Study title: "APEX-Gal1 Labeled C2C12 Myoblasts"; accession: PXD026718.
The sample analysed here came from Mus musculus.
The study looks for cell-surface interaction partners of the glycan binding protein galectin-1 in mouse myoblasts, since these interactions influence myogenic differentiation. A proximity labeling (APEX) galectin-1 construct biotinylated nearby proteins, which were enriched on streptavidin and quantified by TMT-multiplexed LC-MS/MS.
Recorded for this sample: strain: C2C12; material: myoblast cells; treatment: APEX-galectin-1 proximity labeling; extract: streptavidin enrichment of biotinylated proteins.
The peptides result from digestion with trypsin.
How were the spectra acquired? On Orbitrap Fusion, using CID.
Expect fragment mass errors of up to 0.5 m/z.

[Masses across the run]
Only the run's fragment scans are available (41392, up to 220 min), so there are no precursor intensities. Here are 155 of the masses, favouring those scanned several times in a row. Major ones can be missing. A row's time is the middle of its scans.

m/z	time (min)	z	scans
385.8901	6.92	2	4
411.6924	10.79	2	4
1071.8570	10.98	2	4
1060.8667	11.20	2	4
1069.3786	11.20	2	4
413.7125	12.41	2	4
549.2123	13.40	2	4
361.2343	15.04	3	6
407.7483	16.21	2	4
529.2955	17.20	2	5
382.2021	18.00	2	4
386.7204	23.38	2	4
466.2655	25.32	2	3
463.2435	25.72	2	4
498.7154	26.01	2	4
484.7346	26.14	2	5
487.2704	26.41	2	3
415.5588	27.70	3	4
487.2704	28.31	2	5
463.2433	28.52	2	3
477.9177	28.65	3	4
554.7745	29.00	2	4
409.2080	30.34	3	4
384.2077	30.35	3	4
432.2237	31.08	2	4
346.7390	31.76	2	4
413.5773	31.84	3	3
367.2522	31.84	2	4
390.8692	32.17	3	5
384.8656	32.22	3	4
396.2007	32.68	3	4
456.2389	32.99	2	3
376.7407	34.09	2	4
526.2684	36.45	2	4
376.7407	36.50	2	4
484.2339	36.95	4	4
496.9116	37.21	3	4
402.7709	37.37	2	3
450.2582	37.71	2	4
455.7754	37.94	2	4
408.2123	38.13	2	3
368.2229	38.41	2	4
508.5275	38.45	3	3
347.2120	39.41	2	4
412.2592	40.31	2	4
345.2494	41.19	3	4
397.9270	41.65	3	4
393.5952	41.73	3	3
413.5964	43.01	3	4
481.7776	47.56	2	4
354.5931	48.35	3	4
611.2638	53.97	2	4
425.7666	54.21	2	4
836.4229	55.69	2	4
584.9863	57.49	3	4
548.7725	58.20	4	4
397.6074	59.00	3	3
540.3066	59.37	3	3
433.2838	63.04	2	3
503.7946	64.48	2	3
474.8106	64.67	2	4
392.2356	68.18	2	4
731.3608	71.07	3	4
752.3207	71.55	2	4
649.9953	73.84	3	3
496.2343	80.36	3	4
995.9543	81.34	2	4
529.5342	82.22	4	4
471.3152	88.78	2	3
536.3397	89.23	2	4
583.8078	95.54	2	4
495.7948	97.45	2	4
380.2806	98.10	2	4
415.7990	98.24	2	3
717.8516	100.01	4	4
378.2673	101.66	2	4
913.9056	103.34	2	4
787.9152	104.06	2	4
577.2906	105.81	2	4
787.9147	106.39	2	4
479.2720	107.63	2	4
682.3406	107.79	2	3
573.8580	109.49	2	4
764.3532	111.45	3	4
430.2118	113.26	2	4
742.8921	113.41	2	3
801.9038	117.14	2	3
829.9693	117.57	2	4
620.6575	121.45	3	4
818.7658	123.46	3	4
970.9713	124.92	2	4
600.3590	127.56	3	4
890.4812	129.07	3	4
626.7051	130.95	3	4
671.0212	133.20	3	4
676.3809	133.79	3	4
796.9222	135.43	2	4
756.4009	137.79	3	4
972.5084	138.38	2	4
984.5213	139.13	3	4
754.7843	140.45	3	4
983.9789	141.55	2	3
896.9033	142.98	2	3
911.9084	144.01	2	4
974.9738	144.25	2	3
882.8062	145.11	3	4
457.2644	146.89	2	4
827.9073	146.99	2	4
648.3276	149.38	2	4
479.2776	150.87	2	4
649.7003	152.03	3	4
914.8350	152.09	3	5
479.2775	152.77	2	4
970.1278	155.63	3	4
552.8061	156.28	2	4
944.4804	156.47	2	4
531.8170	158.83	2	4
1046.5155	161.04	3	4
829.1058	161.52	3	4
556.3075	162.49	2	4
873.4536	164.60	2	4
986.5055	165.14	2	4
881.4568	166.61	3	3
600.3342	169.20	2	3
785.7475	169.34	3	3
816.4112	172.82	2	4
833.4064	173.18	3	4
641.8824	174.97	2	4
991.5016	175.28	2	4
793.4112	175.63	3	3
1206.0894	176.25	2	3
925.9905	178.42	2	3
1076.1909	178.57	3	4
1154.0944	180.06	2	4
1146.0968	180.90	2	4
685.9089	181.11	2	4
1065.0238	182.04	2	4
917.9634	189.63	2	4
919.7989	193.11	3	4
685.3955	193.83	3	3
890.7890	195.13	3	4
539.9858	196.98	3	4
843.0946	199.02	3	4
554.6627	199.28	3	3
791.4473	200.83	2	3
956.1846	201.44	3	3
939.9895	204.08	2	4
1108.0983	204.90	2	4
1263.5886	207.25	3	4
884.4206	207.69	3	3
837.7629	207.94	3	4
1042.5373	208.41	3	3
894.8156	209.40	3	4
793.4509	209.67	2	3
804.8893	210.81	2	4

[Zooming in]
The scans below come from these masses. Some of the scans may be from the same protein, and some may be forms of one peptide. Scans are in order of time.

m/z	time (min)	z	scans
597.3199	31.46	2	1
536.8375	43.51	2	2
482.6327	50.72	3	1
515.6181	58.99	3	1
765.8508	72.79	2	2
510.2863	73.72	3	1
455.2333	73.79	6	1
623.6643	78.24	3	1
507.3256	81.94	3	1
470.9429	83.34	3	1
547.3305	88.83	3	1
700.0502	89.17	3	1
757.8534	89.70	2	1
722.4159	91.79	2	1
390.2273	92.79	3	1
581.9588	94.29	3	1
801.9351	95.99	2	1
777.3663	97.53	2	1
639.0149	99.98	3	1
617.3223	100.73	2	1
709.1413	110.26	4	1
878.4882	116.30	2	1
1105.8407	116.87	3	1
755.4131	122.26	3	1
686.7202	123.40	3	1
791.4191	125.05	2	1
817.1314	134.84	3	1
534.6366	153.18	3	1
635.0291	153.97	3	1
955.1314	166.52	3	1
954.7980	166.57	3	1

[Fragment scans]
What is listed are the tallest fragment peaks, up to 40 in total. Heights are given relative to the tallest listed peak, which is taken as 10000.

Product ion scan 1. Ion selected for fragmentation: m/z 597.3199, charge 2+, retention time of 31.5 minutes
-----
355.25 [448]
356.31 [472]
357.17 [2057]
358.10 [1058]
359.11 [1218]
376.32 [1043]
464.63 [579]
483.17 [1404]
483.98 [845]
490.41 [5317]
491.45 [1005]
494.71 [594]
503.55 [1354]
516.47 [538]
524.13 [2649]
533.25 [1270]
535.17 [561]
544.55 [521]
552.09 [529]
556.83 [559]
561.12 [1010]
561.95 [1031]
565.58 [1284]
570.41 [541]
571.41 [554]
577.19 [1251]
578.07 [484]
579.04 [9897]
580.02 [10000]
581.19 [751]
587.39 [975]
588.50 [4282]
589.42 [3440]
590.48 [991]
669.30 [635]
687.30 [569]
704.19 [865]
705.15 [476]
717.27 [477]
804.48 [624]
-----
Fragment assignments: y1 = 376.32, y2 = 490.41, y3 = 589.42, y5 = 804.48, y7++ = 503.55, y3-H2O = 571.41, b7-NH3 = 687.30, p-H2O++ = 588.50, y2 M+1 = 491.45, y3 M+1 = 590.48
Likeliest peptide: TSSNSQVNK[+229.1629]
Est. probability: 99%
Alternatives: n/a
Source protein: Serine incorporator 3 (Serinc3, Q9QZI9)

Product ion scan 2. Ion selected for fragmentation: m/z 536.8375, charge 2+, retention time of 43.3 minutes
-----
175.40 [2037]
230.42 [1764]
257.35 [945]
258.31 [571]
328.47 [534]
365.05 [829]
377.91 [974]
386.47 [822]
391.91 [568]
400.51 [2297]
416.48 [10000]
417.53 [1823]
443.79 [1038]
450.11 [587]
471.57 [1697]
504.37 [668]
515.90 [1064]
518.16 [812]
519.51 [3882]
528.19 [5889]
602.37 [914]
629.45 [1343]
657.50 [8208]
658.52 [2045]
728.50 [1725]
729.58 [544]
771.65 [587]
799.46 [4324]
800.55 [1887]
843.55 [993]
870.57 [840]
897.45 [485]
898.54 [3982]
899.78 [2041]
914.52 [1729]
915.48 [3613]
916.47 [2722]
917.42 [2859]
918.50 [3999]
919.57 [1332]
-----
Fragment assignments: y1 = 175.40, y4 = 416.48, y6 = 602.37, b2 = 471.57, b4 = 657.50, b5 = 728.50, b5++ = 365.05, b6 = 799.46, b6++ = 400.51, b7 = 898.54, b7++ = 450.11, a4 = 629.45, a6 = 771.65, a7 = 870.57, p-H2O++ = 528.19, y4 M+1 = 417.53, b4 M+1 = 658.52, b5 M+1 = 729.58, b6 M+1 = 800.55
Likeliest peptide: K[+229.1629]LGEAAVR
Est. probability: 60%
Alternatives: n/a
Source protein: Methylcrotonoyl-CoA carboxylase subunit alpha, mitochondrial (Mccc1, Q99MR8), if the peptide is right

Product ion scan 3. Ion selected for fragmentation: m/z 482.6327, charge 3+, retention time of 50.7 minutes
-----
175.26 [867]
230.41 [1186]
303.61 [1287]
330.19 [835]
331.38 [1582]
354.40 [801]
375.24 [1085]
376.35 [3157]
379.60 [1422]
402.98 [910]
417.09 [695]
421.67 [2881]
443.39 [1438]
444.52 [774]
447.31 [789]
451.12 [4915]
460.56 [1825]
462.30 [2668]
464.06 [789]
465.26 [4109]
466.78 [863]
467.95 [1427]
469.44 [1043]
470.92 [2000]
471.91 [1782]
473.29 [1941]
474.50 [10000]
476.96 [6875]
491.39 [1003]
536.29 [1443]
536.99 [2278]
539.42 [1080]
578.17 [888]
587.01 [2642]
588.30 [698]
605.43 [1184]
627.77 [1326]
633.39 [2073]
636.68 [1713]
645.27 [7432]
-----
Fragment assignments: y1 = 175.26, y3 = 375.24, y5 = 588.30, y6++ = 330.19, b6++ = 536.29, b8++ = 636.68, p-H2O+++ = 476.96
Likeliest peptide: [+229.1629]-K[+229.1629]EAAVNSLR
Est. probability: 90%
Alternatives: n/a
Source protein: Centrosomal protein of 131 kDa (Cep131, Q62036)

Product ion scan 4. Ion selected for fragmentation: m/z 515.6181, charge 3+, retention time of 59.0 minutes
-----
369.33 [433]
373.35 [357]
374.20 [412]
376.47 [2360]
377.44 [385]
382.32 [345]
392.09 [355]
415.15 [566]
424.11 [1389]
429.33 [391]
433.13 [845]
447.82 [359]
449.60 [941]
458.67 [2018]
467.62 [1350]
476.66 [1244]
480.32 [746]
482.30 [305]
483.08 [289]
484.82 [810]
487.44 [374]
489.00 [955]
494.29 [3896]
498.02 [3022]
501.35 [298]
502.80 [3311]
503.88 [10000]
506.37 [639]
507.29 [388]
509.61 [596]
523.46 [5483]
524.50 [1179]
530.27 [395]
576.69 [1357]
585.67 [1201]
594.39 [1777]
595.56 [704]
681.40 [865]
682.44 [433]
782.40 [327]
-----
Fragment assignments: y1 = 376.47, y2 = 523.46, y3 = 594.39, y4 = 681.40, y5 = 782.40, b2 = 487.44, b4++ = 382.32, b5++ = 433.13, b6++ = 476.66, b8++ = 585.67, y2-NH3 = 506.37, b7-H2O++ = 502.80, y1 M+1 = 377.44, y2 M+1 = 524.50, y3 M+1 = 595.56, y4 M+1 = 682.44
Likeliest peptide: EK[+229.1629]EM[+15.9949]TSAFK[+229.1629]
Est. probability: 95%
Alternatives: n/a
Source protein: Methylcrotonoyl-CoA carboxylase subunit alpha, mitochondrial (Mccc1, Q99MR8)

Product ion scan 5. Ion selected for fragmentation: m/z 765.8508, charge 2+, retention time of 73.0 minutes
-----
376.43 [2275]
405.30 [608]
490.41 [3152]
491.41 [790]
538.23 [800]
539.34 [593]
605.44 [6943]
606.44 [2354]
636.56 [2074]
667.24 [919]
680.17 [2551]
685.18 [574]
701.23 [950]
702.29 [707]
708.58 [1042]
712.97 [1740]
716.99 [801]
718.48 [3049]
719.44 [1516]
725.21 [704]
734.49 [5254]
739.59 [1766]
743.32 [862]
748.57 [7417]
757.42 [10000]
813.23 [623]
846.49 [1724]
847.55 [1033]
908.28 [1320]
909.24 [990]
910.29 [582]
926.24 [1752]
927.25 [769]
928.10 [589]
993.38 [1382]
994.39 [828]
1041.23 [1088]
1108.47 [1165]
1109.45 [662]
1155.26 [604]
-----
Fragment assignments: y1 = 376.43, y2 = 490.41, y3 = 605.44, y4 = 718.48, y5 = 846.49, y6 = 993.38, y7 = 1108.47, y8++ = 636.56, y9++ = 680.17, y10++ = 708.58, b5 = 538.23, b6 = 685.18, b7 = 813.23, b8 = 926.24, b9 = 1041.23, b10 = 1155.26, b4-H2O = 405.30, b6-H2O = 667.24, b8-H2O = 908.28, y2 M+1 = 491.41, y3 M+1 = 606.44, y4 M+1 = 719.44, y5 M+1 = 847.55, b8 M+1 = 927.25, y6 M+1 = 994.39, y7 M+1 = 1109.45
Likeliest peptide: DGSYDM[+15.9949]QIDNK[+229.1629]
Est. probability: 99%
Alternatives: n/a
Source protein: Methylcrotonoyl-CoA carboxylase subunit alpha, mitochondrial (Mccc1, Q99MR8)

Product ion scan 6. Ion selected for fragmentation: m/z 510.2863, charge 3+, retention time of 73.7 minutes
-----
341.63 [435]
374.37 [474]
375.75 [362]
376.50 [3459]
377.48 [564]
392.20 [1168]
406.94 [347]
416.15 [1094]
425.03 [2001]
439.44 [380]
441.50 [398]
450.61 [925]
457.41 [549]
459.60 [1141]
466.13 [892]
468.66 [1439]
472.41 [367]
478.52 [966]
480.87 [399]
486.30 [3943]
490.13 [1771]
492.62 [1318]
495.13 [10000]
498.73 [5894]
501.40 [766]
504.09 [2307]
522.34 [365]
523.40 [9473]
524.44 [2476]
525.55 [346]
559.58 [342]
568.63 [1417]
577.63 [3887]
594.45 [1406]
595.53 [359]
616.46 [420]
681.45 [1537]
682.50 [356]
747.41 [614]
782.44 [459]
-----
Against scan 4, this peptide measures about 16.00 Da lighter. Recurring here: scan 4's y1, y2, y3, y4 and y5. Moved by the same mass, divided by the ion's charge: scan 4's b4++ to 374.37, b5++ to 425.03, b6++ to 468.66, b8++ to 577.63.
Fragment assignments: y1 = 376.50, y2 = 523.40, y3 = 594.45, y4 = 681.45, y5 = 782.44, y5++ = 392.20, y6++ = 457.41, b3 = 616.46, b4 = 747.41, b4++ = 374.37, b5++ = 425.03, b6++ = 468.66, b7++ = 504.09, b8++ = 577.63, y1 M+1 = 377.48, y2 M+1 = 524.44, y3 M+1 = 595.53, y4 M+1 = 682.50
Likeliest peptide: EK[+229.1629]EMTSAFK[+229.1629]
Est. probability: 95%
Alternatives: n/a
Source protein: Methylcrotonoyl-CoA carboxylase subunit alpha, mitochondrial (Mccc1, Q99MR8)

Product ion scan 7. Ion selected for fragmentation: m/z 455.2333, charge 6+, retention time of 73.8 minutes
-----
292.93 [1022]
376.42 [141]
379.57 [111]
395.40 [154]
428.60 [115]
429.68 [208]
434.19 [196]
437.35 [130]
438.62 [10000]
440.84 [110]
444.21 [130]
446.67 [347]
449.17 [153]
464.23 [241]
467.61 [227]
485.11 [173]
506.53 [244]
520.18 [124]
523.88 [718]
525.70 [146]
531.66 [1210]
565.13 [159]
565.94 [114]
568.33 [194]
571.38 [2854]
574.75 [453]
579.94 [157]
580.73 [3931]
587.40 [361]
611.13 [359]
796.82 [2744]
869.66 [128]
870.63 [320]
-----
Fragment assignments: y5++ = 438.62, b15++ = 796.82, b15+++ = 531.66, b16+++ = 580.73, a5 = 464.23
Likeliest peptide: LSGHPEFEAGNVHTDFIPQHHK[+229.1629]
Est. probability: 85%
Alternatives: n/a
Source protein: Methylcrotonoyl-CoA carboxylase subunit alpha, mitochondrial (Mccc1, Q99MR8)

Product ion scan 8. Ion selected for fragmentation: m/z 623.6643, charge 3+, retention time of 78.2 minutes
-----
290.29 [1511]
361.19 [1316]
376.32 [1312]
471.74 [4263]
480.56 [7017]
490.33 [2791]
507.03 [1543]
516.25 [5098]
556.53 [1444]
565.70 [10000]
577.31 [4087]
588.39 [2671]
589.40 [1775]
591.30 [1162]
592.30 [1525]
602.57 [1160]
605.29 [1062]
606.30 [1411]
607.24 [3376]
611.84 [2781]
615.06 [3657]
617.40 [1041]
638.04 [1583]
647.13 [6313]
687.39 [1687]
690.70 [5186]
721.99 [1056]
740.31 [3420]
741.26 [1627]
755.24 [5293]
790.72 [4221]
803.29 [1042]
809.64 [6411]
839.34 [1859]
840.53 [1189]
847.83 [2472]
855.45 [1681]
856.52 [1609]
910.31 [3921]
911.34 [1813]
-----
Fragment assignments: y2 = 290.29, y3 = 361.19, y4 = 490.33, y5 = 577.31, y6 = 740.31, y7 = 839.34, y8 = 910.31, b7++ = 480.56, b8++ = 516.25, b9++ = 565.70, b10++ = 647.13, b12++ = 755.24, b13++ = 790.72, b14++ = 847.83, b8-H2O++ = 507.03, b9-H2O++ = 556.53, b10-H2O++ = 638.04, b11++ or y13++ = 690.70, y6 M+1 = 741.26, y7 M+1 = 840.53, y8 M+1 = 911.34
Likeliest peptide: K[+229.1629]MGVQSVAVYSEADR
Est. probability: 90%
Alternatives: n/a
Source protein: Methylcrotonoyl-CoA carboxylase subunit alpha, mitochondrial (Mccc1, Q99MR8)

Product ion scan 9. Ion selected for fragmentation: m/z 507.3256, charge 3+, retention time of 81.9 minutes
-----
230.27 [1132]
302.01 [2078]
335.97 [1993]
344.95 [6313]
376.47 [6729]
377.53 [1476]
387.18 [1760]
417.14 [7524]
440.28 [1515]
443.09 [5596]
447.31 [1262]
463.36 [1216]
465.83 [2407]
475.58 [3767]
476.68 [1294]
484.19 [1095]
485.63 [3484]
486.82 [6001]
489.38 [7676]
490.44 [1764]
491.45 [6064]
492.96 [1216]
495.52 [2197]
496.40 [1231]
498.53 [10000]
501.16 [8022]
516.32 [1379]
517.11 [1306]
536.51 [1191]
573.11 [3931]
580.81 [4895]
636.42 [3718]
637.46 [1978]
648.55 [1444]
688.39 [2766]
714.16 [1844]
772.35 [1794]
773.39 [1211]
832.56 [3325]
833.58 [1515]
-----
Fragment assignments: y1 = 376.47, y2 = 489.38, y3 = 636.42, y5 = 832.56, y5++ = 417.14, y7+++ = 440.28, b4 = 688.39, b4++ = 344.95, b6++ = 443.09, b7++ = 516.32, b8++ = 573.11, b4-H2O++ = 335.97, y1 M+1 = 377.53, y2 M+1 = 490.44, y3 M+1 = 637.46, y5 M+1 = 833.58
Likeliest peptide: TTQK[+229.1629]PVFLK[+229.1629]
Est. probability: 90%
Alternatives: n/a
Source protein: Cation-independent mannose-6-phosphate receptor (Igf2r, Q07113)

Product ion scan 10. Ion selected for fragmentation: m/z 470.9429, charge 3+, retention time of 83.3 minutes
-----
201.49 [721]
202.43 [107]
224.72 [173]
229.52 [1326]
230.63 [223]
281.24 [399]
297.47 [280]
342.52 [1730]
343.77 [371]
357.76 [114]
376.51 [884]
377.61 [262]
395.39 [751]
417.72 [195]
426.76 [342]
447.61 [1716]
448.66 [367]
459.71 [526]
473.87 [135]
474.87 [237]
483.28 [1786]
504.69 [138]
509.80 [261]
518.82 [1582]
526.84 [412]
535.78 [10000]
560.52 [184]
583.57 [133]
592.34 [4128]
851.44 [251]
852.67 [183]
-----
Fragment assignments: y1 = 376.51, y2 = 447.61, y8++ = 535.78, y9++ = 592.34, y9+++ = 395.39, b2 = 229.52, b3 = 342.52, a2 = 201.49, y1 M+1 = 377.61, y2 M+1 = 448.66
Likeliest peptide: DLLPSHSTIAK[+229.1629]
Est. probability: 95%
Alternatives: n/a
Source protein: Methylcrotonoyl-CoA carboxylase subunit alpha, mitochondrial (Mccc1, Q99MR8)

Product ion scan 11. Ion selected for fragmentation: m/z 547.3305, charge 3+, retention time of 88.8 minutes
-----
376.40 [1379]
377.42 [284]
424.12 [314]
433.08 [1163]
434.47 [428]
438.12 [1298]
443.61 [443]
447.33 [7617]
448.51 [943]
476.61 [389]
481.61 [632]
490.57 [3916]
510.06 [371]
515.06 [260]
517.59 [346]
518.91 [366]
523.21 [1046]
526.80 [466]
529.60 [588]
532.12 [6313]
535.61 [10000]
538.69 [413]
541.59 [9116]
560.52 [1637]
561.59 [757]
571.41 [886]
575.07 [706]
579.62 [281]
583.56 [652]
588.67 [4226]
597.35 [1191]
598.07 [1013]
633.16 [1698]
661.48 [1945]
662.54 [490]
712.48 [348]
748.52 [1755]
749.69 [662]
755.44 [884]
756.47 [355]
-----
Compared with scan 10, the neutral mass is about 229.16 Da heavier. Shared peaks include scan 10's y1, y2 and y8++. Moved by the same mass: scan 10's b3 to 571.41.
Fragment assignments: y1 = 376.40, y2 = 447.33, y3 = 560.52, y4 = 661.48, y5 = 748.52, y8++ = 535.61, b3 = 571.41, b5 = 755.44, b7++ = 490.57, b9++ = 597.35, b10++ = 633.16, p-H2O+++ = 541.59, y1 M+1 = 377.42, y2 M+1 = 448.51, y3 M+1 = 561.59, y4 M+1 = 662.54, y5 M+1 = 749.69, b5 M+1 = 756.47
Likeliest peptide: [+229.1629]-DLLPSHSTIAK[+229.1629]
Est. probability: 99%
Alternatives: n/a
Source protein: Methylcrotonoyl-CoA carboxylase subunit alpha, mitochondrial (Mccc1, Q99MR8)

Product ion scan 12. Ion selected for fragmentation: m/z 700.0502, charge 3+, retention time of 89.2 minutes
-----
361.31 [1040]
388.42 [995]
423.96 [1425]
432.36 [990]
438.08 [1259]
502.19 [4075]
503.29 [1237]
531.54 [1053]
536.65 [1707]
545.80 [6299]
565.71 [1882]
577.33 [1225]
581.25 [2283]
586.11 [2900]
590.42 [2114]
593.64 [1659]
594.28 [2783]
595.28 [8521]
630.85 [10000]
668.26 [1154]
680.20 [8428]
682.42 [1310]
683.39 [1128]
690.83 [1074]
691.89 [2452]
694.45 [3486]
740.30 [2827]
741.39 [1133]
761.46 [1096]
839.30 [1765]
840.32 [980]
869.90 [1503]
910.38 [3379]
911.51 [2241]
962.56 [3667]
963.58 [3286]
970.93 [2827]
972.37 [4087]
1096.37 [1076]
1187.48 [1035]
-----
Compared with scan 8, this peptide measures about 229.16 Da heavier. Shared peaks include that scan's y3, y5, y6, y7 and y8. Shifted by that mass, divided by the ion's charge: that scan's b7++ to 595.28, b8++ to 630.85, b9++ to 680.20, b10++ to 761.46, b12++ to 869.90.
Fragment assignments: y3 = 361.31, y5 = 577.33, y6 = 740.30, y7 = 839.30, y8 = 910.38, y10 = 1096.37, y13++ = 690.83, b3++ = 388.42, b4++ = 438.08, b5++ = 502.19, b6++ = 545.80, b7++ = 595.28, b8++ = 630.85, b9++ = 680.20, b10++ = 761.46, b12++ = 869.90, b14++ = 962.56, p-H2O+++ = 694.45, y6 M+1 = 741.39, y7 M+1 = 840.32, y8 M+1 = 911.51
Likeliest peptide: [+229.1629]-K[+229.1629]MGVQSVAVYSEADR
Est. probability: 99%
Alternatives: n/a
Source protein: Methylcrotonoyl-CoA carboxylase subunit alpha, mitochondrial (Mccc1, Q99MR8)

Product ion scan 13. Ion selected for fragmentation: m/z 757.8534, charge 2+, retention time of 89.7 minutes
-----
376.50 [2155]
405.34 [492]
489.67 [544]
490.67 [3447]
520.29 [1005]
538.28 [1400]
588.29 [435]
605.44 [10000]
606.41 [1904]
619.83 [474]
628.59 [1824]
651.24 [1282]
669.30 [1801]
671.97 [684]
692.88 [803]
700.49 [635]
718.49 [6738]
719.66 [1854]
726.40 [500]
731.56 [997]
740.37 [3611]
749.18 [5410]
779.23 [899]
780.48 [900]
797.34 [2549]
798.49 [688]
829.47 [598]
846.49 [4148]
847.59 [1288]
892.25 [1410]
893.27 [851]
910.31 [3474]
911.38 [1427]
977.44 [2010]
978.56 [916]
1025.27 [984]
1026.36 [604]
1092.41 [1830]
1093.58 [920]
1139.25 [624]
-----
Against scan 5, this peptide measures about 15.99 Da lighter. The peaks in common include scan 5's b5, y1, y2, y3, y4 and y5. Moved by the same mass: scan 5's b6 to 669.30, b7 to 797.34, b8 to 910.31, b9 to 1025.27, b10 to 1139.25.
Fragment assignments: y1 = 376.50, y2 = 490.67, y3 = 605.44, y4 = 718.49, y5 = 846.49, y6 = 977.44, y6++ = 489.67, y7 = 1092.41, y8++ = 628.59, y9++ = 671.97, b5 = 538.28, b6 = 669.30, b7 = 797.34, b8 = 910.31, b9 = 1025.27, b10 = 1139.25, y3-NH3 = 588.29, y5-NH3 = 829.47, b4-H2O = 405.34, b5-H2O = 520.29, b6-H2O = 651.24, b7-H2O = 779.23, p-H2O++ = 749.18, y3 M+1 = 606.41, y4 M+1 = 719.66, b7 M+1 = 798.49, y5 M+1 = 847.59, b8 M+1 = 911.38, y6 M+1 = 978.56, b9 M+1 = 1026.36, y7 M+1 = 1093.58
Likeliest peptide: DGSYDMQIDNK[+229.1629]
Est. probability: 99%
Alternatives: n/a
Source protein: Methylcrotonoyl-CoA carboxylase subunit alpha, mitochondrial (Mccc1, Q99MR8)

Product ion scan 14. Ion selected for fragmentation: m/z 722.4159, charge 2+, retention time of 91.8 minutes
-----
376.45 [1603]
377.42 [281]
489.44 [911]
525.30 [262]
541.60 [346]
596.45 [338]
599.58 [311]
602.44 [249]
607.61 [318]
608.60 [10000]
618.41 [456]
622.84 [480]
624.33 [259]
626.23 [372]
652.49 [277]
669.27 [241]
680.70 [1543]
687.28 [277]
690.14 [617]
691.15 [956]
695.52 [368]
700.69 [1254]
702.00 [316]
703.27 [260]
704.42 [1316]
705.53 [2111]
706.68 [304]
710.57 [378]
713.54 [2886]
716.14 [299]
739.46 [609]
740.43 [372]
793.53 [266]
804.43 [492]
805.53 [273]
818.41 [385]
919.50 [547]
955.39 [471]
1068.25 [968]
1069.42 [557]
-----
Fragment assignments: y1 = 376.45, y2 = 489.44, y3 = 618.41, y4 = 705.53, y5 = 818.41, y6 = 919.50, y9++ = 608.60, b5 = 525.30, b6 = 626.23, b7 = 739.46, b9 = 955.39, b10 = 1068.25, p-H2O++ = 713.54, y1 M+1 = 377.42, y4 M+1 = 706.68, b7 M+1 = 740.43, b10 M+1 = 1069.42
Likeliest peptide: VEPQATISEIK[+229.1629]
Est. probability: 99%
Alternatives: n/a
Source protein: Very-long-chain enoyl-CoA reductase (Tecr, Q9CY27)

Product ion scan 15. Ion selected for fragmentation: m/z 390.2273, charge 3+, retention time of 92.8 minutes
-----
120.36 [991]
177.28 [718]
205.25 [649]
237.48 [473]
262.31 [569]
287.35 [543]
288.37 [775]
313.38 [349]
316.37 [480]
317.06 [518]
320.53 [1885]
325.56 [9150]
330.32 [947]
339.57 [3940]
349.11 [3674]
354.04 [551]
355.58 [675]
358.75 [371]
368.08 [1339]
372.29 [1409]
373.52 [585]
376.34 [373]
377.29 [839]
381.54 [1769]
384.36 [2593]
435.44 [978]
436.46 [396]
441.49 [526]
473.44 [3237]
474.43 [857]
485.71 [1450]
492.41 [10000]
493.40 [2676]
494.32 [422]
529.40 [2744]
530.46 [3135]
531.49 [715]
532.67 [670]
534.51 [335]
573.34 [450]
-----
Fragment assignments: y2 = 288.37, y3 = 435.44, y4 = 492.41, y5++ = 320.53, y6++ = 349.11, b2 = 473.44, b3 = 530.46, b4++ = 339.57, b5++ = 368.08, b6++ = 441.49, b4-H2O++ = 330.32, p-H2O+++ = 384.36, F immonium = 120.36, y3 M+1 = 436.46, b2 M+1 = 474.43, y4 M+1 = 493.40, b3 M+1 = 531.49
Likeliest peptide: DK[+229.1629]GFGFIR
Est. probability: 90%
Alternatives: n/a
Source protein: Non-POU domain-containing octamer-binding protein (Nono, Q99K48)

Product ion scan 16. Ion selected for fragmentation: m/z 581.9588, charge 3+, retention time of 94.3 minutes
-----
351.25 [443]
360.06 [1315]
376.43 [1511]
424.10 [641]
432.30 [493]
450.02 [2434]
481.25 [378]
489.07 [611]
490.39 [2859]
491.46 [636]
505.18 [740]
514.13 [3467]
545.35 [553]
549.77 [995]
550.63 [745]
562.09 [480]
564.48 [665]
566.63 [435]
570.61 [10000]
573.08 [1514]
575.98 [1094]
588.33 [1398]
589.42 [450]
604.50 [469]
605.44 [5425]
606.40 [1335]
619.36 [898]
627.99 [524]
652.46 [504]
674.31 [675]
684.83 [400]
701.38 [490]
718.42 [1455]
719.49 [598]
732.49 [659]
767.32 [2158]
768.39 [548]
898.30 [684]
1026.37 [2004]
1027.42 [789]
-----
Compared with scan 13, the neutral mass is about 229.16 Da heavier. Shared peaks include that scan's y1, y2, y3 and y4. Shifted by that mass: scan 13's b5 to 767.32, b6 to 898.30, b7 to 1026.37.
Fragment assignments: y1 = 376.43, y2 = 490.39, y3 = 605.44, y4 = 718.42, y4++ = 360.06, b4 = 652.46, b5 = 767.32, b6 = 898.30, b6++ = 450.02, b7 = 1026.37, b7++ = 514.13, b8++ = 570.61, b9++ = 627.99, b10++ = 684.83, y3-NH3 = 588.33, y4-NH3 = 701.38, p-H2O+++ = 575.98, y2 M+1 = 491.46, y3-NH3 M+1 = 589.42, y3 M+1 = 606.40, y4 M+1 = 719.49, b5 M+1 = 768.39, b7 M+1 = 1027.42
Likeliest peptide: [+229.1629]-DGSYDMQIDNK[+229.1629]
Est. probability: 99%
Alternatives: n/a
Source protein: Methylcrotonoyl-CoA carboxylase subunit alpha, mitochondrial (Mccc1, Q99MR8)

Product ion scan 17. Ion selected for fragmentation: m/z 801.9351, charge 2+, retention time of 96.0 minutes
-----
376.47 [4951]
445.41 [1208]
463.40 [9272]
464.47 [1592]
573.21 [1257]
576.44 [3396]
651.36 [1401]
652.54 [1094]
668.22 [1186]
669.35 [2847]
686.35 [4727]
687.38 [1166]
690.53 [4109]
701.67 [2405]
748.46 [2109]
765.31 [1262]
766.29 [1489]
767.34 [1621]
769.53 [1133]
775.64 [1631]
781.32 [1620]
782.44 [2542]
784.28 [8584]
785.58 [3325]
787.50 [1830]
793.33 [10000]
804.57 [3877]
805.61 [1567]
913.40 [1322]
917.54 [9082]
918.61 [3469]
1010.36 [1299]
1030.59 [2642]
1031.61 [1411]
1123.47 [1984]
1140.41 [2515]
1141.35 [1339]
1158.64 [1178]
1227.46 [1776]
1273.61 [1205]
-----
Fragment assignments: y1 = 376.47, y2 = 463.40, y3 = 576.44, y4 = 690.53, y5 = 804.57, y6 = 917.54, y7 = 1030.59, y8 = 1158.64, y9 = 1273.61, y10++ = 701.67, b5 = 573.21, b6 = 686.35, b8 = 913.40, b10 = 1140.41, b11 = 1227.46, y5-NH3 = 787.50, b6-H2O = 668.22, b6-NH3 = 669.35, b7-H2O = 781.32, b7-NH3 = 782.44, b9-NH3 = 1010.36, b10-NH3 = 1123.47, b4 or y2-H2O = 445.41, p-H2O++ = 793.33, y2 M+1 = 464.47, b6 M+1 = 687.38, y5 M+1 = 805.61, y6 M+1 = 918.61, y7 M+1 = 1031.61, b10 M+1 = 1141.35
Likeliest peptide: SNQDQILNNLSK[+229.1629]
Est. probability: 99%
Alternatives: n/a
Source protein: Procollagen C-endopeptidase enhancer 1 (Pcolce, Q61398)

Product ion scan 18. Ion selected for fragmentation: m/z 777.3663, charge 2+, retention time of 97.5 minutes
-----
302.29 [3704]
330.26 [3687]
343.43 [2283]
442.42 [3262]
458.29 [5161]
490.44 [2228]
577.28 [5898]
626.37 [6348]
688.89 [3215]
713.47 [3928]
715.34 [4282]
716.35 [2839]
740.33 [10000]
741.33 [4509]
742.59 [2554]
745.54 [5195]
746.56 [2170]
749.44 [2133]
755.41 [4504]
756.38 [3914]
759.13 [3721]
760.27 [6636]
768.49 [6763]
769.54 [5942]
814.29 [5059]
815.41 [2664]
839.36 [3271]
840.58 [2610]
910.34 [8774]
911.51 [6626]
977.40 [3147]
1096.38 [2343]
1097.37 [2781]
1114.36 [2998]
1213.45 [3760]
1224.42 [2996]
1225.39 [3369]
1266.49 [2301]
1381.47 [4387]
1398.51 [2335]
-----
Relative to scan 8, this peptide measures about 315.25 Da lighter. Shared peaks include scan 8's y4, y5, y6, y7 and y8.
Fragment assignments: y4 = 490.44, y5 = 577.28, y6 = 740.33, y7 = 839.36, y8 = 910.34, y10 = 1096.38, y11 = 1224.42, b3 = 330.26, b4 = 458.29, b7 = 715.34, b8 = 814.29, b9 = 977.40, b6-H2O = 626.37, a3 = 302.29, p-H2O++ = 768.49, y6 M+1 = 741.33, b8 M+1 = 815.41
Likeliest peptide: [+42.0106]-MGVQSVAVYSEADR
Est. probability: 99%
Alternatives: n/a
Source protein: Methylcrotonoyl-CoA carboxylase subunit alpha, mitochondrial (Mccc1, Q99MR8)

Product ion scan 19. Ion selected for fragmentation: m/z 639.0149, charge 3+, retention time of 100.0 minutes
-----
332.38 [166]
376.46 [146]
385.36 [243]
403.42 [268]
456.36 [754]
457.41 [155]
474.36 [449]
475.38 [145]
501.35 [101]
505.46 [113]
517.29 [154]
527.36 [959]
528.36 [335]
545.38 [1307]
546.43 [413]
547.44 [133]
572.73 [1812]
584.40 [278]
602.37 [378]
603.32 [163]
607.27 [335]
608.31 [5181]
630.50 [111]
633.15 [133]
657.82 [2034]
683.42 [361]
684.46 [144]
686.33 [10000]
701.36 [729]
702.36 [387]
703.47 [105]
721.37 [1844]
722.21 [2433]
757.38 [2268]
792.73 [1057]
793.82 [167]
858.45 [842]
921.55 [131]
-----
Fragment assignments: y9++ = 608.31, y10++ = 657.82, y11++ = 686.33, y12++ = 721.37, y13++ = 757.38, y14++ = 792.73, y15++ = 858.45, y15+++ = 572.73, b4 = 403.42, b5 = 474.36, b6 = 545.38, b7 = 602.37, b8 = 701.36, b4-H2O = 385.36, b5-H2O = 456.36, b6-H2O = 527.36, b7-H2O = 584.40, b8-H2O = 683.42, b5-H2O M+1 = 457.41, b5 M+1 = 475.38, b6-H2O M+1 = 528.36, b6 M+1 = 546.43, b7 M+1 = 603.32, b8-H2O M+1 = 684.46, b8 M+1 = 702.36
Likeliest peptide: SIMAAAGVPVVEGYHGK[+229.1629]
Est. probability: 99%
Alternatives: n/a
Source protein: Methylcrotonoyl-CoA carboxylase subunit alpha, mitochondrial (Mccc1, Q99MR8)

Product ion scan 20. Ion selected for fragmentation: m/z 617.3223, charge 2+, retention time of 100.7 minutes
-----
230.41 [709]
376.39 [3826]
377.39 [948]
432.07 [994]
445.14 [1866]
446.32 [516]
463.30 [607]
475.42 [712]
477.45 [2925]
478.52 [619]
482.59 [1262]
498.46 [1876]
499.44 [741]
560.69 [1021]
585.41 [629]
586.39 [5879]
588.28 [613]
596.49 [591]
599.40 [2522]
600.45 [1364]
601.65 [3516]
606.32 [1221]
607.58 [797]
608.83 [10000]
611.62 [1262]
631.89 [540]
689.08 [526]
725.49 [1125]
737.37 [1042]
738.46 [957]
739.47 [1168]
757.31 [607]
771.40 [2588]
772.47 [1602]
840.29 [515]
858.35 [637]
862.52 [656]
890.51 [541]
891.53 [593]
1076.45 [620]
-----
Fragment assignments: y1 = 376.39, y2 = 477.45, y4 = 771.40, b4 = 463.30, b6 = 757.31, b7 = 858.35, b4-H2O = 445.14, b6-H2O = 739.47, b7-H2O = 840.29, y1 M+1 = 377.39, b4-H2O M+1 = 446.32, y2 M+1 = 478.52, y4 M+1 = 772.47
Likeliest peptide: EFSVYMTK[+229.1629]
Est. probability: 98%
Alternatives: n/a
Source protein: Aspartate aminotransferase, mitochondrial (Got2, P05202)

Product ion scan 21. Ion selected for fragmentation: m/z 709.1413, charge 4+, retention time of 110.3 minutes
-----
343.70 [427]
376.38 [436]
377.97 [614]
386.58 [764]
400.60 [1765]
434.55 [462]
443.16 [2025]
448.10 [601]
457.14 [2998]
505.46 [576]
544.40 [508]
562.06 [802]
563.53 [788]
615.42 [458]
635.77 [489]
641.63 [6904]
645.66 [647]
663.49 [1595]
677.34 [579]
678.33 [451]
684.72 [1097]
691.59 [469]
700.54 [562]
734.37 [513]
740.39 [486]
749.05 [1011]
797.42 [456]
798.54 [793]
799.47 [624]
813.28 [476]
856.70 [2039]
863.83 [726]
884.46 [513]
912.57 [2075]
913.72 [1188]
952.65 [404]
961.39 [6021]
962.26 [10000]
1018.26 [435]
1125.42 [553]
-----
Fragment assignments: y10 = 1125.42, y12++ = 684.72, y13++ = 749.05, y15++ = 856.70, y17++ = 961.39, y17+++ = 641.63, y18++ = 1018.26, b6++ = 400.60, b7 = 912.57, b9++ = 562.06, b7 M+1 = 913.72
Likeliest peptide: IAAGEK[+229.1629]IPLSQEEIPLQGHAFEAR
Est. probability: 90%
Alternatives: n/a
Source protein: Methylcrotonoyl-CoA carboxylase subunit alpha, mitochondrial (Mccc1, Q99MR8)

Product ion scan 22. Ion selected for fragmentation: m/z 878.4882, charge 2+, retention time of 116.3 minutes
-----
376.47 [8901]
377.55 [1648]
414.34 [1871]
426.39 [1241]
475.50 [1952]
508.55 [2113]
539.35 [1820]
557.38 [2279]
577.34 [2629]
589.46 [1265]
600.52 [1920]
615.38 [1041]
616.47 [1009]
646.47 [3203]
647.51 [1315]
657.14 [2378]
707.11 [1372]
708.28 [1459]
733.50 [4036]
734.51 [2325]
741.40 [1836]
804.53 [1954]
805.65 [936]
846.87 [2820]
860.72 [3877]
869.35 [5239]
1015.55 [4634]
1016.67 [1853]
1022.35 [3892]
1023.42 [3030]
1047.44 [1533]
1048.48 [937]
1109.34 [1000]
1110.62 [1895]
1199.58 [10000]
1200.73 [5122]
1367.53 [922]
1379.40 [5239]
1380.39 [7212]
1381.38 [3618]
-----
Fragment assignments: y1 = 376.47, y8 = 1015.55, y8++ = 508.55, y10 = 1199.58, y10++ = 600.52, y11++ = 657.14, b6 = 557.38, b8 = 741.40, b11 = 1022.35, y6-NH3 = 804.53, b6-H2O = 539.35, p-H2O++ = 869.35, y1 M+1 = 377.55, y6-NH3 M+1 = 805.65, y8 M+1 = 1016.67, b11 M+1 = 1023.42, y10 M+1 = 1200.73
Likeliest peptide: TGGLDLPSPPSGTSLK[+229.1629]
Est. probability: 80%
Alternatives: n/a
Source protein: Procollagen C-endopeptidase enhancer 1 (Pcolce, Q61398), if the peptide is right

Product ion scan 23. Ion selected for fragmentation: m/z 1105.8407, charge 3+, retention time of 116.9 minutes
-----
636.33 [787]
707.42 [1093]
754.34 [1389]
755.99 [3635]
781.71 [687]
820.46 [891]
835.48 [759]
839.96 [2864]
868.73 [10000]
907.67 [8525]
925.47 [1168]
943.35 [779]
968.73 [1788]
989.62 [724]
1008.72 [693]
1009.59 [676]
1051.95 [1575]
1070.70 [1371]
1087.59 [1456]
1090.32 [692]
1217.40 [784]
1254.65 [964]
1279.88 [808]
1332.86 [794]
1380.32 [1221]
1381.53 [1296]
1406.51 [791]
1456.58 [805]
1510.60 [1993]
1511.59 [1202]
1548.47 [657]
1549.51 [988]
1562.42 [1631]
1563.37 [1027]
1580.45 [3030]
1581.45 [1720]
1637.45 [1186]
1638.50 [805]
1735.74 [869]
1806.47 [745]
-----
Fragment assignments: y3 = 636.33, y5 = 820.46, y11 = 1510.60, y11++ = 755.99, y13++ = 839.96, y14 = 1735.74, y14++ = 868.73, y15++ = 925.47, y16++ = 968.73, b11 = 1217.40, b12 = 1380.32, b14 = 1580.45, b15 = 1637.45, b26++ = 1406.51, y26-H2O++ = 1548.47, b14-H2O = 1562.42, b14-H2O++ = 781.71, y10++ or y4 = 707.42, y11 M+1 = 1511.59, b14-H2O M+1 = 1563.37, b14 M+1 = 1581.45, b15 M+1 = 1638.50
Likeliest peptide: NSMHVDM[+15.9949]ADEAYSIGPAPSQQSYLAMEK[+229.1629]
Est. probability: 45%
Alternatives: NSM[+15.9949]HVDMADEAYSIGPAPSQQSYLAMEK[+229.1629] 40%
Source protein: Methylcrotonoyl-CoA carboxylase subunit alpha, mitochondrial (Mccc1, Q99MR8)

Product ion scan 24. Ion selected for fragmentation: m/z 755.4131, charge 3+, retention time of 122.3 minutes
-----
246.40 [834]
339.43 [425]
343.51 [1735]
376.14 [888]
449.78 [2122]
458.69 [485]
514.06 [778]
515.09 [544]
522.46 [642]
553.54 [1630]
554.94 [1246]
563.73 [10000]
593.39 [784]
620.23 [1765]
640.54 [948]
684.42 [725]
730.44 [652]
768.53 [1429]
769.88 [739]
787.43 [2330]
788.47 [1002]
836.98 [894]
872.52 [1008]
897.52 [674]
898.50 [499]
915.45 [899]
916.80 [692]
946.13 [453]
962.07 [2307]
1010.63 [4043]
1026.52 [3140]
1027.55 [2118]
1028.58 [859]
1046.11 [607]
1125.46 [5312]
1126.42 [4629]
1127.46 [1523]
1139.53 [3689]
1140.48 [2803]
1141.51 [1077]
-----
Fragment assignments: y2 = 246.40, y4 = 522.46, y5 = 593.39, y6 = 730.44, y7 = 787.43, y8 = 915.45, y10 = 1125.46, y10++ = 563.73, y10+++ = 376.14, y11++ = 620.23, y12++ = 684.42, b3 = 553.54, b4 = 640.54, b5 = 768.53, b7 = 1026.52, b8 = 1139.53, b1 or y9+++ = 343.51, y7 M+1 = 788.47, b7 M+1 = 1027.55, y10 M+1 = 1126.42, b8 M+1 = 1140.48
Likeliest peptide: [+229.1629]-IPLSQEEIPLQGHAFEAR
Est. probability: 99%
Alternatives: n/a
Source protein: Methylcrotonoyl-CoA carboxylase subunit alpha, mitochondrial (Mccc1, Q99MR8)

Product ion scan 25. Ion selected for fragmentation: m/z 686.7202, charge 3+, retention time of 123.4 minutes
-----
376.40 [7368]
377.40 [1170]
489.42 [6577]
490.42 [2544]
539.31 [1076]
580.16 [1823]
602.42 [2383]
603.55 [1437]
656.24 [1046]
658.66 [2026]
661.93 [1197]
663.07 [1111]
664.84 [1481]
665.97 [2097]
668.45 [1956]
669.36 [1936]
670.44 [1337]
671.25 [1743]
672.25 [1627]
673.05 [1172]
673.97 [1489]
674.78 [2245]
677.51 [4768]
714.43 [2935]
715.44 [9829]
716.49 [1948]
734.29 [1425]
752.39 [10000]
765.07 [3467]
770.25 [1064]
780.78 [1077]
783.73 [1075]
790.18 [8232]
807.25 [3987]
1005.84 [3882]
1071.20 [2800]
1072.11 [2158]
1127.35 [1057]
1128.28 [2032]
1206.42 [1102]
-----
Fragment assignments: y1 = 376.40, y2 = 489.42, y3 or b6 = 602.42, y1 M+1 = 377.40, y2 M+1 = 490.42
Likeliest peptide: RAGGLM[+15.9949]FNTGIGQHILK[+229.1629]
Est. probability: 50%
Alternatives: [+229.1629]-GGYMEVINLHPEIK[+229.1629] 10%
Source protein: Dimethyladenosine transferase (Dimt1, Q9D0D4), if the peptide is right

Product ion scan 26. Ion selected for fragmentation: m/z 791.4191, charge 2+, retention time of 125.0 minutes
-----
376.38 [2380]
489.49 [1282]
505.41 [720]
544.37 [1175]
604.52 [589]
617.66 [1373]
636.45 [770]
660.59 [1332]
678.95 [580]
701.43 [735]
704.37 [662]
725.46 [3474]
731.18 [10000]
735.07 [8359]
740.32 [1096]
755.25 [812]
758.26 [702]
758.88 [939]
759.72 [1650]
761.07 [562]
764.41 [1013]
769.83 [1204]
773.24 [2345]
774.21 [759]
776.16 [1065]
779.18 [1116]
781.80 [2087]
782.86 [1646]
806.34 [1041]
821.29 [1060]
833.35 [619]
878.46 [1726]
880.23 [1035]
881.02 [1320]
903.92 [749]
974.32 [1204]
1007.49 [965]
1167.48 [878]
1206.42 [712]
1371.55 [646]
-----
Fragment assignments: y1 = 376.38, y2 = 489.49, y4 = 764.41, y5 = 821.29, y6 = 878.46, y7 = 1007.49, y8 = 1167.48, y10 = 1371.55, y11++ = 735.07, b6 = 704.37, b7 = 761.07, b11 = 1206.42
Likeliest peptide: IPGFC[+57.0215]EGGFQIK[+229.1629]
Est. probability: 99%
Alternatives: n/a
Source protein: Serine incorporator 3 (Serinc3, Q9QZI9)

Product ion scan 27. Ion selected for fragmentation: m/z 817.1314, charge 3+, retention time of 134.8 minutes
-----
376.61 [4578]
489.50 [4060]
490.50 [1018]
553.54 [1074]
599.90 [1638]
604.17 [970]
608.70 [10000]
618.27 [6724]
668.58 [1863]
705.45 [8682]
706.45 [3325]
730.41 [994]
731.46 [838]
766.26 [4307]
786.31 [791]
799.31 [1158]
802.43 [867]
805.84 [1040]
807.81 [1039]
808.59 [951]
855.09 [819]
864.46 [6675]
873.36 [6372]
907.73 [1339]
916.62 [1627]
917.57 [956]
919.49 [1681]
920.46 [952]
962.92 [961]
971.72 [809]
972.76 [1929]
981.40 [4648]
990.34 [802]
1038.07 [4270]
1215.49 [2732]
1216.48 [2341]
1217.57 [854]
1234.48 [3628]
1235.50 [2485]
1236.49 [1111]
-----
Relative to scan 14, this peptide measures about 1005.56 Da heavier. Recurring here: that scan's y2, y3, y4, y6 and y9++.
Fragment assignments: y2 = 489.50, y3 = 618.27, y4 = 705.45, y6 = 919.49, y7 = 990.34, y9 = 1215.49, y9++ = 608.70, b7++ = 553.54, b8 = 1234.48, b10++ = 730.41, b11++ = 766.26, b13++ = 873.36, b14++ = 916.62, b15++ = 981.40, y2 M+1 = 490.50, y4 M+1 = 706.45, y6 M+1 = 920.46, y9 M+1 = 1216.48, b8 M+1 = 1235.50
Likeliest peptide: LC[+57.0215]FLDK[+229.1629]VEPQATISEIK[+229.1629]
Est. probability: 99%
Alternatives: n/a
Source protein: Very-long-chain enoyl-CoA reductase (Tecr, Q9CY27)

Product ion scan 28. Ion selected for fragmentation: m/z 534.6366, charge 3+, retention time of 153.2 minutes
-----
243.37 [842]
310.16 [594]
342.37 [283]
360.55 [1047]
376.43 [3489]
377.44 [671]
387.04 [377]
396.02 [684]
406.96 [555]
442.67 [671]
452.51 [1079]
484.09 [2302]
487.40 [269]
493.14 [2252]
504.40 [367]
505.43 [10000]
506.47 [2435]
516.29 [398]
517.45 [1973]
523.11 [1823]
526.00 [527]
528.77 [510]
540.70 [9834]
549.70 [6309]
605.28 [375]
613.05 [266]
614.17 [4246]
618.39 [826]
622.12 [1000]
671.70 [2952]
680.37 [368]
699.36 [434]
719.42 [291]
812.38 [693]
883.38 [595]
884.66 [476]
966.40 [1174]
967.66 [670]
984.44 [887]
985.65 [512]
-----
Fragment assignments: y1 = 376.43, y2 = 505.43, y3 = 618.39, y4 = 719.42, y4++ = 360.55, y6++ = 452.51, y10++ = 680.37, b6 = 699.36, b7 = 812.38, b7++ = 406.96, b8 = 883.38, b9 = 984.44, b9++ = 493.14, b10++ = 549.70, b11++ = 614.17, y2-H2O = 487.40, y9-H2O++ = 622.12, b9-H2O = 966.40, b10-H2O++ = 540.70, y10-H2O++ or y10-NH3++ = 671.70, p-H2O+++ = 528.77, y1 M+1 = 377.44, y2 M+1 = 506.47
Likeliest peptide: NQVEDLLATLEK[+229.1629]
Est. probability: 99%
Alternatives: n/a
Source protein: Nicastrin (Ncstn, P57716)

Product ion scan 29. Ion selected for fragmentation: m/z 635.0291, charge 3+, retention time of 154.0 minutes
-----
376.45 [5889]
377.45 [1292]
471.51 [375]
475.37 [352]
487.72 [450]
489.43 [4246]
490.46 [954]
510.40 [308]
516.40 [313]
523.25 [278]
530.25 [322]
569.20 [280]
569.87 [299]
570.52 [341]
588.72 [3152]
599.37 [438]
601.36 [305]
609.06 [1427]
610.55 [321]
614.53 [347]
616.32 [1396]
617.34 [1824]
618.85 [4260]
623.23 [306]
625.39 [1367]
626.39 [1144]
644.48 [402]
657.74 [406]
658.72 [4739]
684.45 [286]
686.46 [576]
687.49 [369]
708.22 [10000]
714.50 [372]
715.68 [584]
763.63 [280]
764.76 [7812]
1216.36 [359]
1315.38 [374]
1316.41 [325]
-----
Fragment assignments: y1 = 376.45, y2 = 489.43, y3 = 588.72, y10++ = 644.48, b5 = 616.32, b11++ = 609.06, b12++ = 658.72, b13++ = 708.22, b14++ = 764.76, y3-H2O = 570.52, b5-NH3 = 599.37, y1 M+1 = 377.45, y2 M+1 = 490.46
Likeliest peptide: IFQNLDGALDEVVLK[+229.1629]
Est. probability: 90%
Alternatives: n/a
Source protein: Procollagen-lysine,2-oxoglutarate 5-dioxygenase 1 (Plod1, Q9R0E2)

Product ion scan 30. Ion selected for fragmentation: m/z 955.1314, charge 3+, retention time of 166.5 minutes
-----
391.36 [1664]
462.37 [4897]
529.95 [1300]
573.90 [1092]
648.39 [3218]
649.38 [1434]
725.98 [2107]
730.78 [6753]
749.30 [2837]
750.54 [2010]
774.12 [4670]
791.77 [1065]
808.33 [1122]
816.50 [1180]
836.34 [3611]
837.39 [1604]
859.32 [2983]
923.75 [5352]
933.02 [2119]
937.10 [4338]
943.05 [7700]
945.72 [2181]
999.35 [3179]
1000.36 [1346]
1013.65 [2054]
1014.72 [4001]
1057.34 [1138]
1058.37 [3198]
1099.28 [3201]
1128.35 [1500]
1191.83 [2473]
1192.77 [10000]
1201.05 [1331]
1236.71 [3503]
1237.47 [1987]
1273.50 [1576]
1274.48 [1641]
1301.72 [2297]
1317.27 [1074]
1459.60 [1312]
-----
Fragment assignments: y3 = 391.36, y4 = 462.37, y5 = 648.39, y6 = 749.30, y7 = 836.34, y8 = 999.35, y9 = 1128.35, b6 = 816.50, b7 = 945.72, b8++ = 529.95, b11 = 1459.60, b11++ = 730.78, b12++ = 774.12, b17++ = 1057.34, b19++ = 1201.05, b20++ = 1236.71, b15-H2O++ = 923.75, b18-H2O++ = 1099.28, y14++ or b14-H2O++ = 859.32, b10 or y22-NH3++ = 1273.50, y5 M+1 = 649.38, y7 M+1 = 837.39, y8 M+1 = 1000.36
Likeliest peptide: [+229.1629]-ALSPAFELSQWSSTEYSTWAESR isolated at M+1
Est. probability: 99%
Alternatives: n/a
Source protein: Nicastrin (Ncstn, P57716)

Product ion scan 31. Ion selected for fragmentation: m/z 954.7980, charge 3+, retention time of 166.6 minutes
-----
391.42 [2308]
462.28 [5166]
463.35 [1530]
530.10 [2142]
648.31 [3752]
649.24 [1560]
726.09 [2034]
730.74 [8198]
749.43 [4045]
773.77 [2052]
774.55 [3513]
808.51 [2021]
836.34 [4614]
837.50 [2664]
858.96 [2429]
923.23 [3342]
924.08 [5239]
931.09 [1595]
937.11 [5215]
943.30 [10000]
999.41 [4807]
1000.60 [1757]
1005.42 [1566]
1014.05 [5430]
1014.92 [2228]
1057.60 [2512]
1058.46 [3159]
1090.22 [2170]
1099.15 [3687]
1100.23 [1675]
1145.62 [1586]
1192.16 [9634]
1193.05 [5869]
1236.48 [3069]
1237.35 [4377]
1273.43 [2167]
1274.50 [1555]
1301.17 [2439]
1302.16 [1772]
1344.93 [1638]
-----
Fragment assignments: y4 = 462.28, y5 = 648.31, y6 = 749.43, y7 = 836.34, y8 = 999.41, b8 = 1058.46, b9 = 1145.62, b11++ = 730.74, b12++ = 773.77, b16++ = 1014.05, b17++ = 1057.60, b20++ = 1236.48, b21++ = 1301.17, b22++ = 1344.93, b13-H2O++ = 808.51, b14-H2O++ = 858.96, b18-H2O++ = 1099.15, b19-H2O++ = 1192.16, y4 M+1 = 463.35, y5 M+1 = 649.24, y7 M+1 = 837.50, y8 M+1 = 1000.60
Likeliest peptide: [+229.1629]-ALSPAFELSQWSSTEYSTWAESR
Est. probability: 90%
Alternatives: n/a
Source protein: Nicastrin (Ncstn, P57716)

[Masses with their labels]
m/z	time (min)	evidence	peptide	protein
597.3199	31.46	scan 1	TSSNSQVNK[+229.1629]	Serinc3
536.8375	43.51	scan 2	K[+229.1629]LGEAAVR (uncertain)	Mccc1, if the peptide is right
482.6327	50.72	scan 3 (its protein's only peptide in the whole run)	[+229.1629]-K[+229.1629]EAAVNSLR	Cep131 (rests on one peptide)
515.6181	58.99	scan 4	EK[+229.1629]EM[+15.9949]TSAFK[+229.1629]	Mccc1
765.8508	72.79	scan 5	DGSYDM[+15.9949]QIDNK[+229.1629]	Mccc1
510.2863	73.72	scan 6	EK[+229.1629]EMTSAFK[+229.1629]	Mccc1
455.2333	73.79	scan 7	LSGHPEFEAGNVHTDFIPQHHK[+229.1629]	Mccc1
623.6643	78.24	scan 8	K[+229.1629]MGVQSVAVYSEADR	Mccc1
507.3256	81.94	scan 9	TTQK[+229.1629]PVFLK[+229.1629]	Igf2r
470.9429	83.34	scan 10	DLLPSHSTIAK[+229.1629]	Mccc1
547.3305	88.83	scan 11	[+229.1629]-DLLPSHSTIAK[+229.1629]	Mccc1
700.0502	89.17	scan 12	[+229.1629]-K[+229.1629]MGVQSVAVYSEADR	Mccc1
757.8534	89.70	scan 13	DGSYDMQIDNK[+229.1629]	Mccc1
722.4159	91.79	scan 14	VEPQATISEIK[+229.1629]	Tecr
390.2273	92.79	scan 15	DK[+229.1629]GFGFIR	Nono
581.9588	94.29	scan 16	[+229.1629]-DGSYDMQIDNK[+229.1629]	Mccc1
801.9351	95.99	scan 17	SNQDQILNNLSK[+229.1629]	Pcolce
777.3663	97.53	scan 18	[+42.0106]-MGVQSVAVYSEADR	Mccc1
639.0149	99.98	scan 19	SIMAAAGVPVVEGYHGK[+229.1629]	Mccc1
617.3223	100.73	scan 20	EFSVYMTK[+229.1629]	Got2
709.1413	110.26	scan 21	IAAGEK[+229.1629]IPLSQEEIPLQGHAFEAR	Mccc1
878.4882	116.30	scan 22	TGGLDLPSPPSGTSLK[+229.1629] (uncertain)	Pcolce, if the peptide is right
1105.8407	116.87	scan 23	NSMHVDM[+15.9949]ADEAYSIGPAPSQQSYLAMEK[+229.1629] (site uncertain)	Mccc1
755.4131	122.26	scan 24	[+229.1629]-IPLSQEEIPLQGHAFEAR	Mccc1
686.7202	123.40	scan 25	RAGGLM[+15.9949]FNTGIGQHILK[+229.1629] (only a guess)	Dimt1, if the peptide is right
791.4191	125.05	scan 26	IPGFC[+57.0215]EGGFQIK[+229.1629]	Serinc3
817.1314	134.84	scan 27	LC[+57.0215]FLDK[+229.1629]VEPQATISEIK[+229.1629]	Tecr
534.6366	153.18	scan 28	NQVEDLLATLEK[+229.1629]	Ncstn
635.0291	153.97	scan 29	IFQNLDGALDEVVLK[+229.1629]	Plod1
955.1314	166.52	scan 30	[+229.1629]-ALSPAFELSQWSSTEYSTWAESR isolated at M+1	Ncstn
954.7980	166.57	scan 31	[+229.1629]-ALSPAFELSQWSSTEYSTWAESR	Ncstn

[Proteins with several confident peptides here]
- Scans 1 and 26: 2 peptides of Serine incorporator 3 (Serinc3, Q9QZI9). These scans cover residues 68-79 and 355-363 of its 472 residues.
- Scans 4, 5, 6, 7, 8, 10, 11, 12, 13, 16, 18, 19, 21, 23 and 24: 10 peptides of Methylcrotonoyl-CoA carboxylase subunit alpha, mitochondrial (Mccc1, Q99MR8). These scans cover residues 66-108, 164-180, 358-381, 469-501, 515-523 and 567-577 of its 717 residues. Scan 2 may belong here too.
- Scans 14 and 27: 2 peptides of Very-long-chain enoyl-CoA reductase (Tecr, Q9CY27). These scans cover residues 17-33 of its 308 residues.
- Scans 28, 30 and 31: 2 peptides of Nicastrin (Ncstn, P57716). These scans cover residues 391-402 and 629-651 of its 708 residues.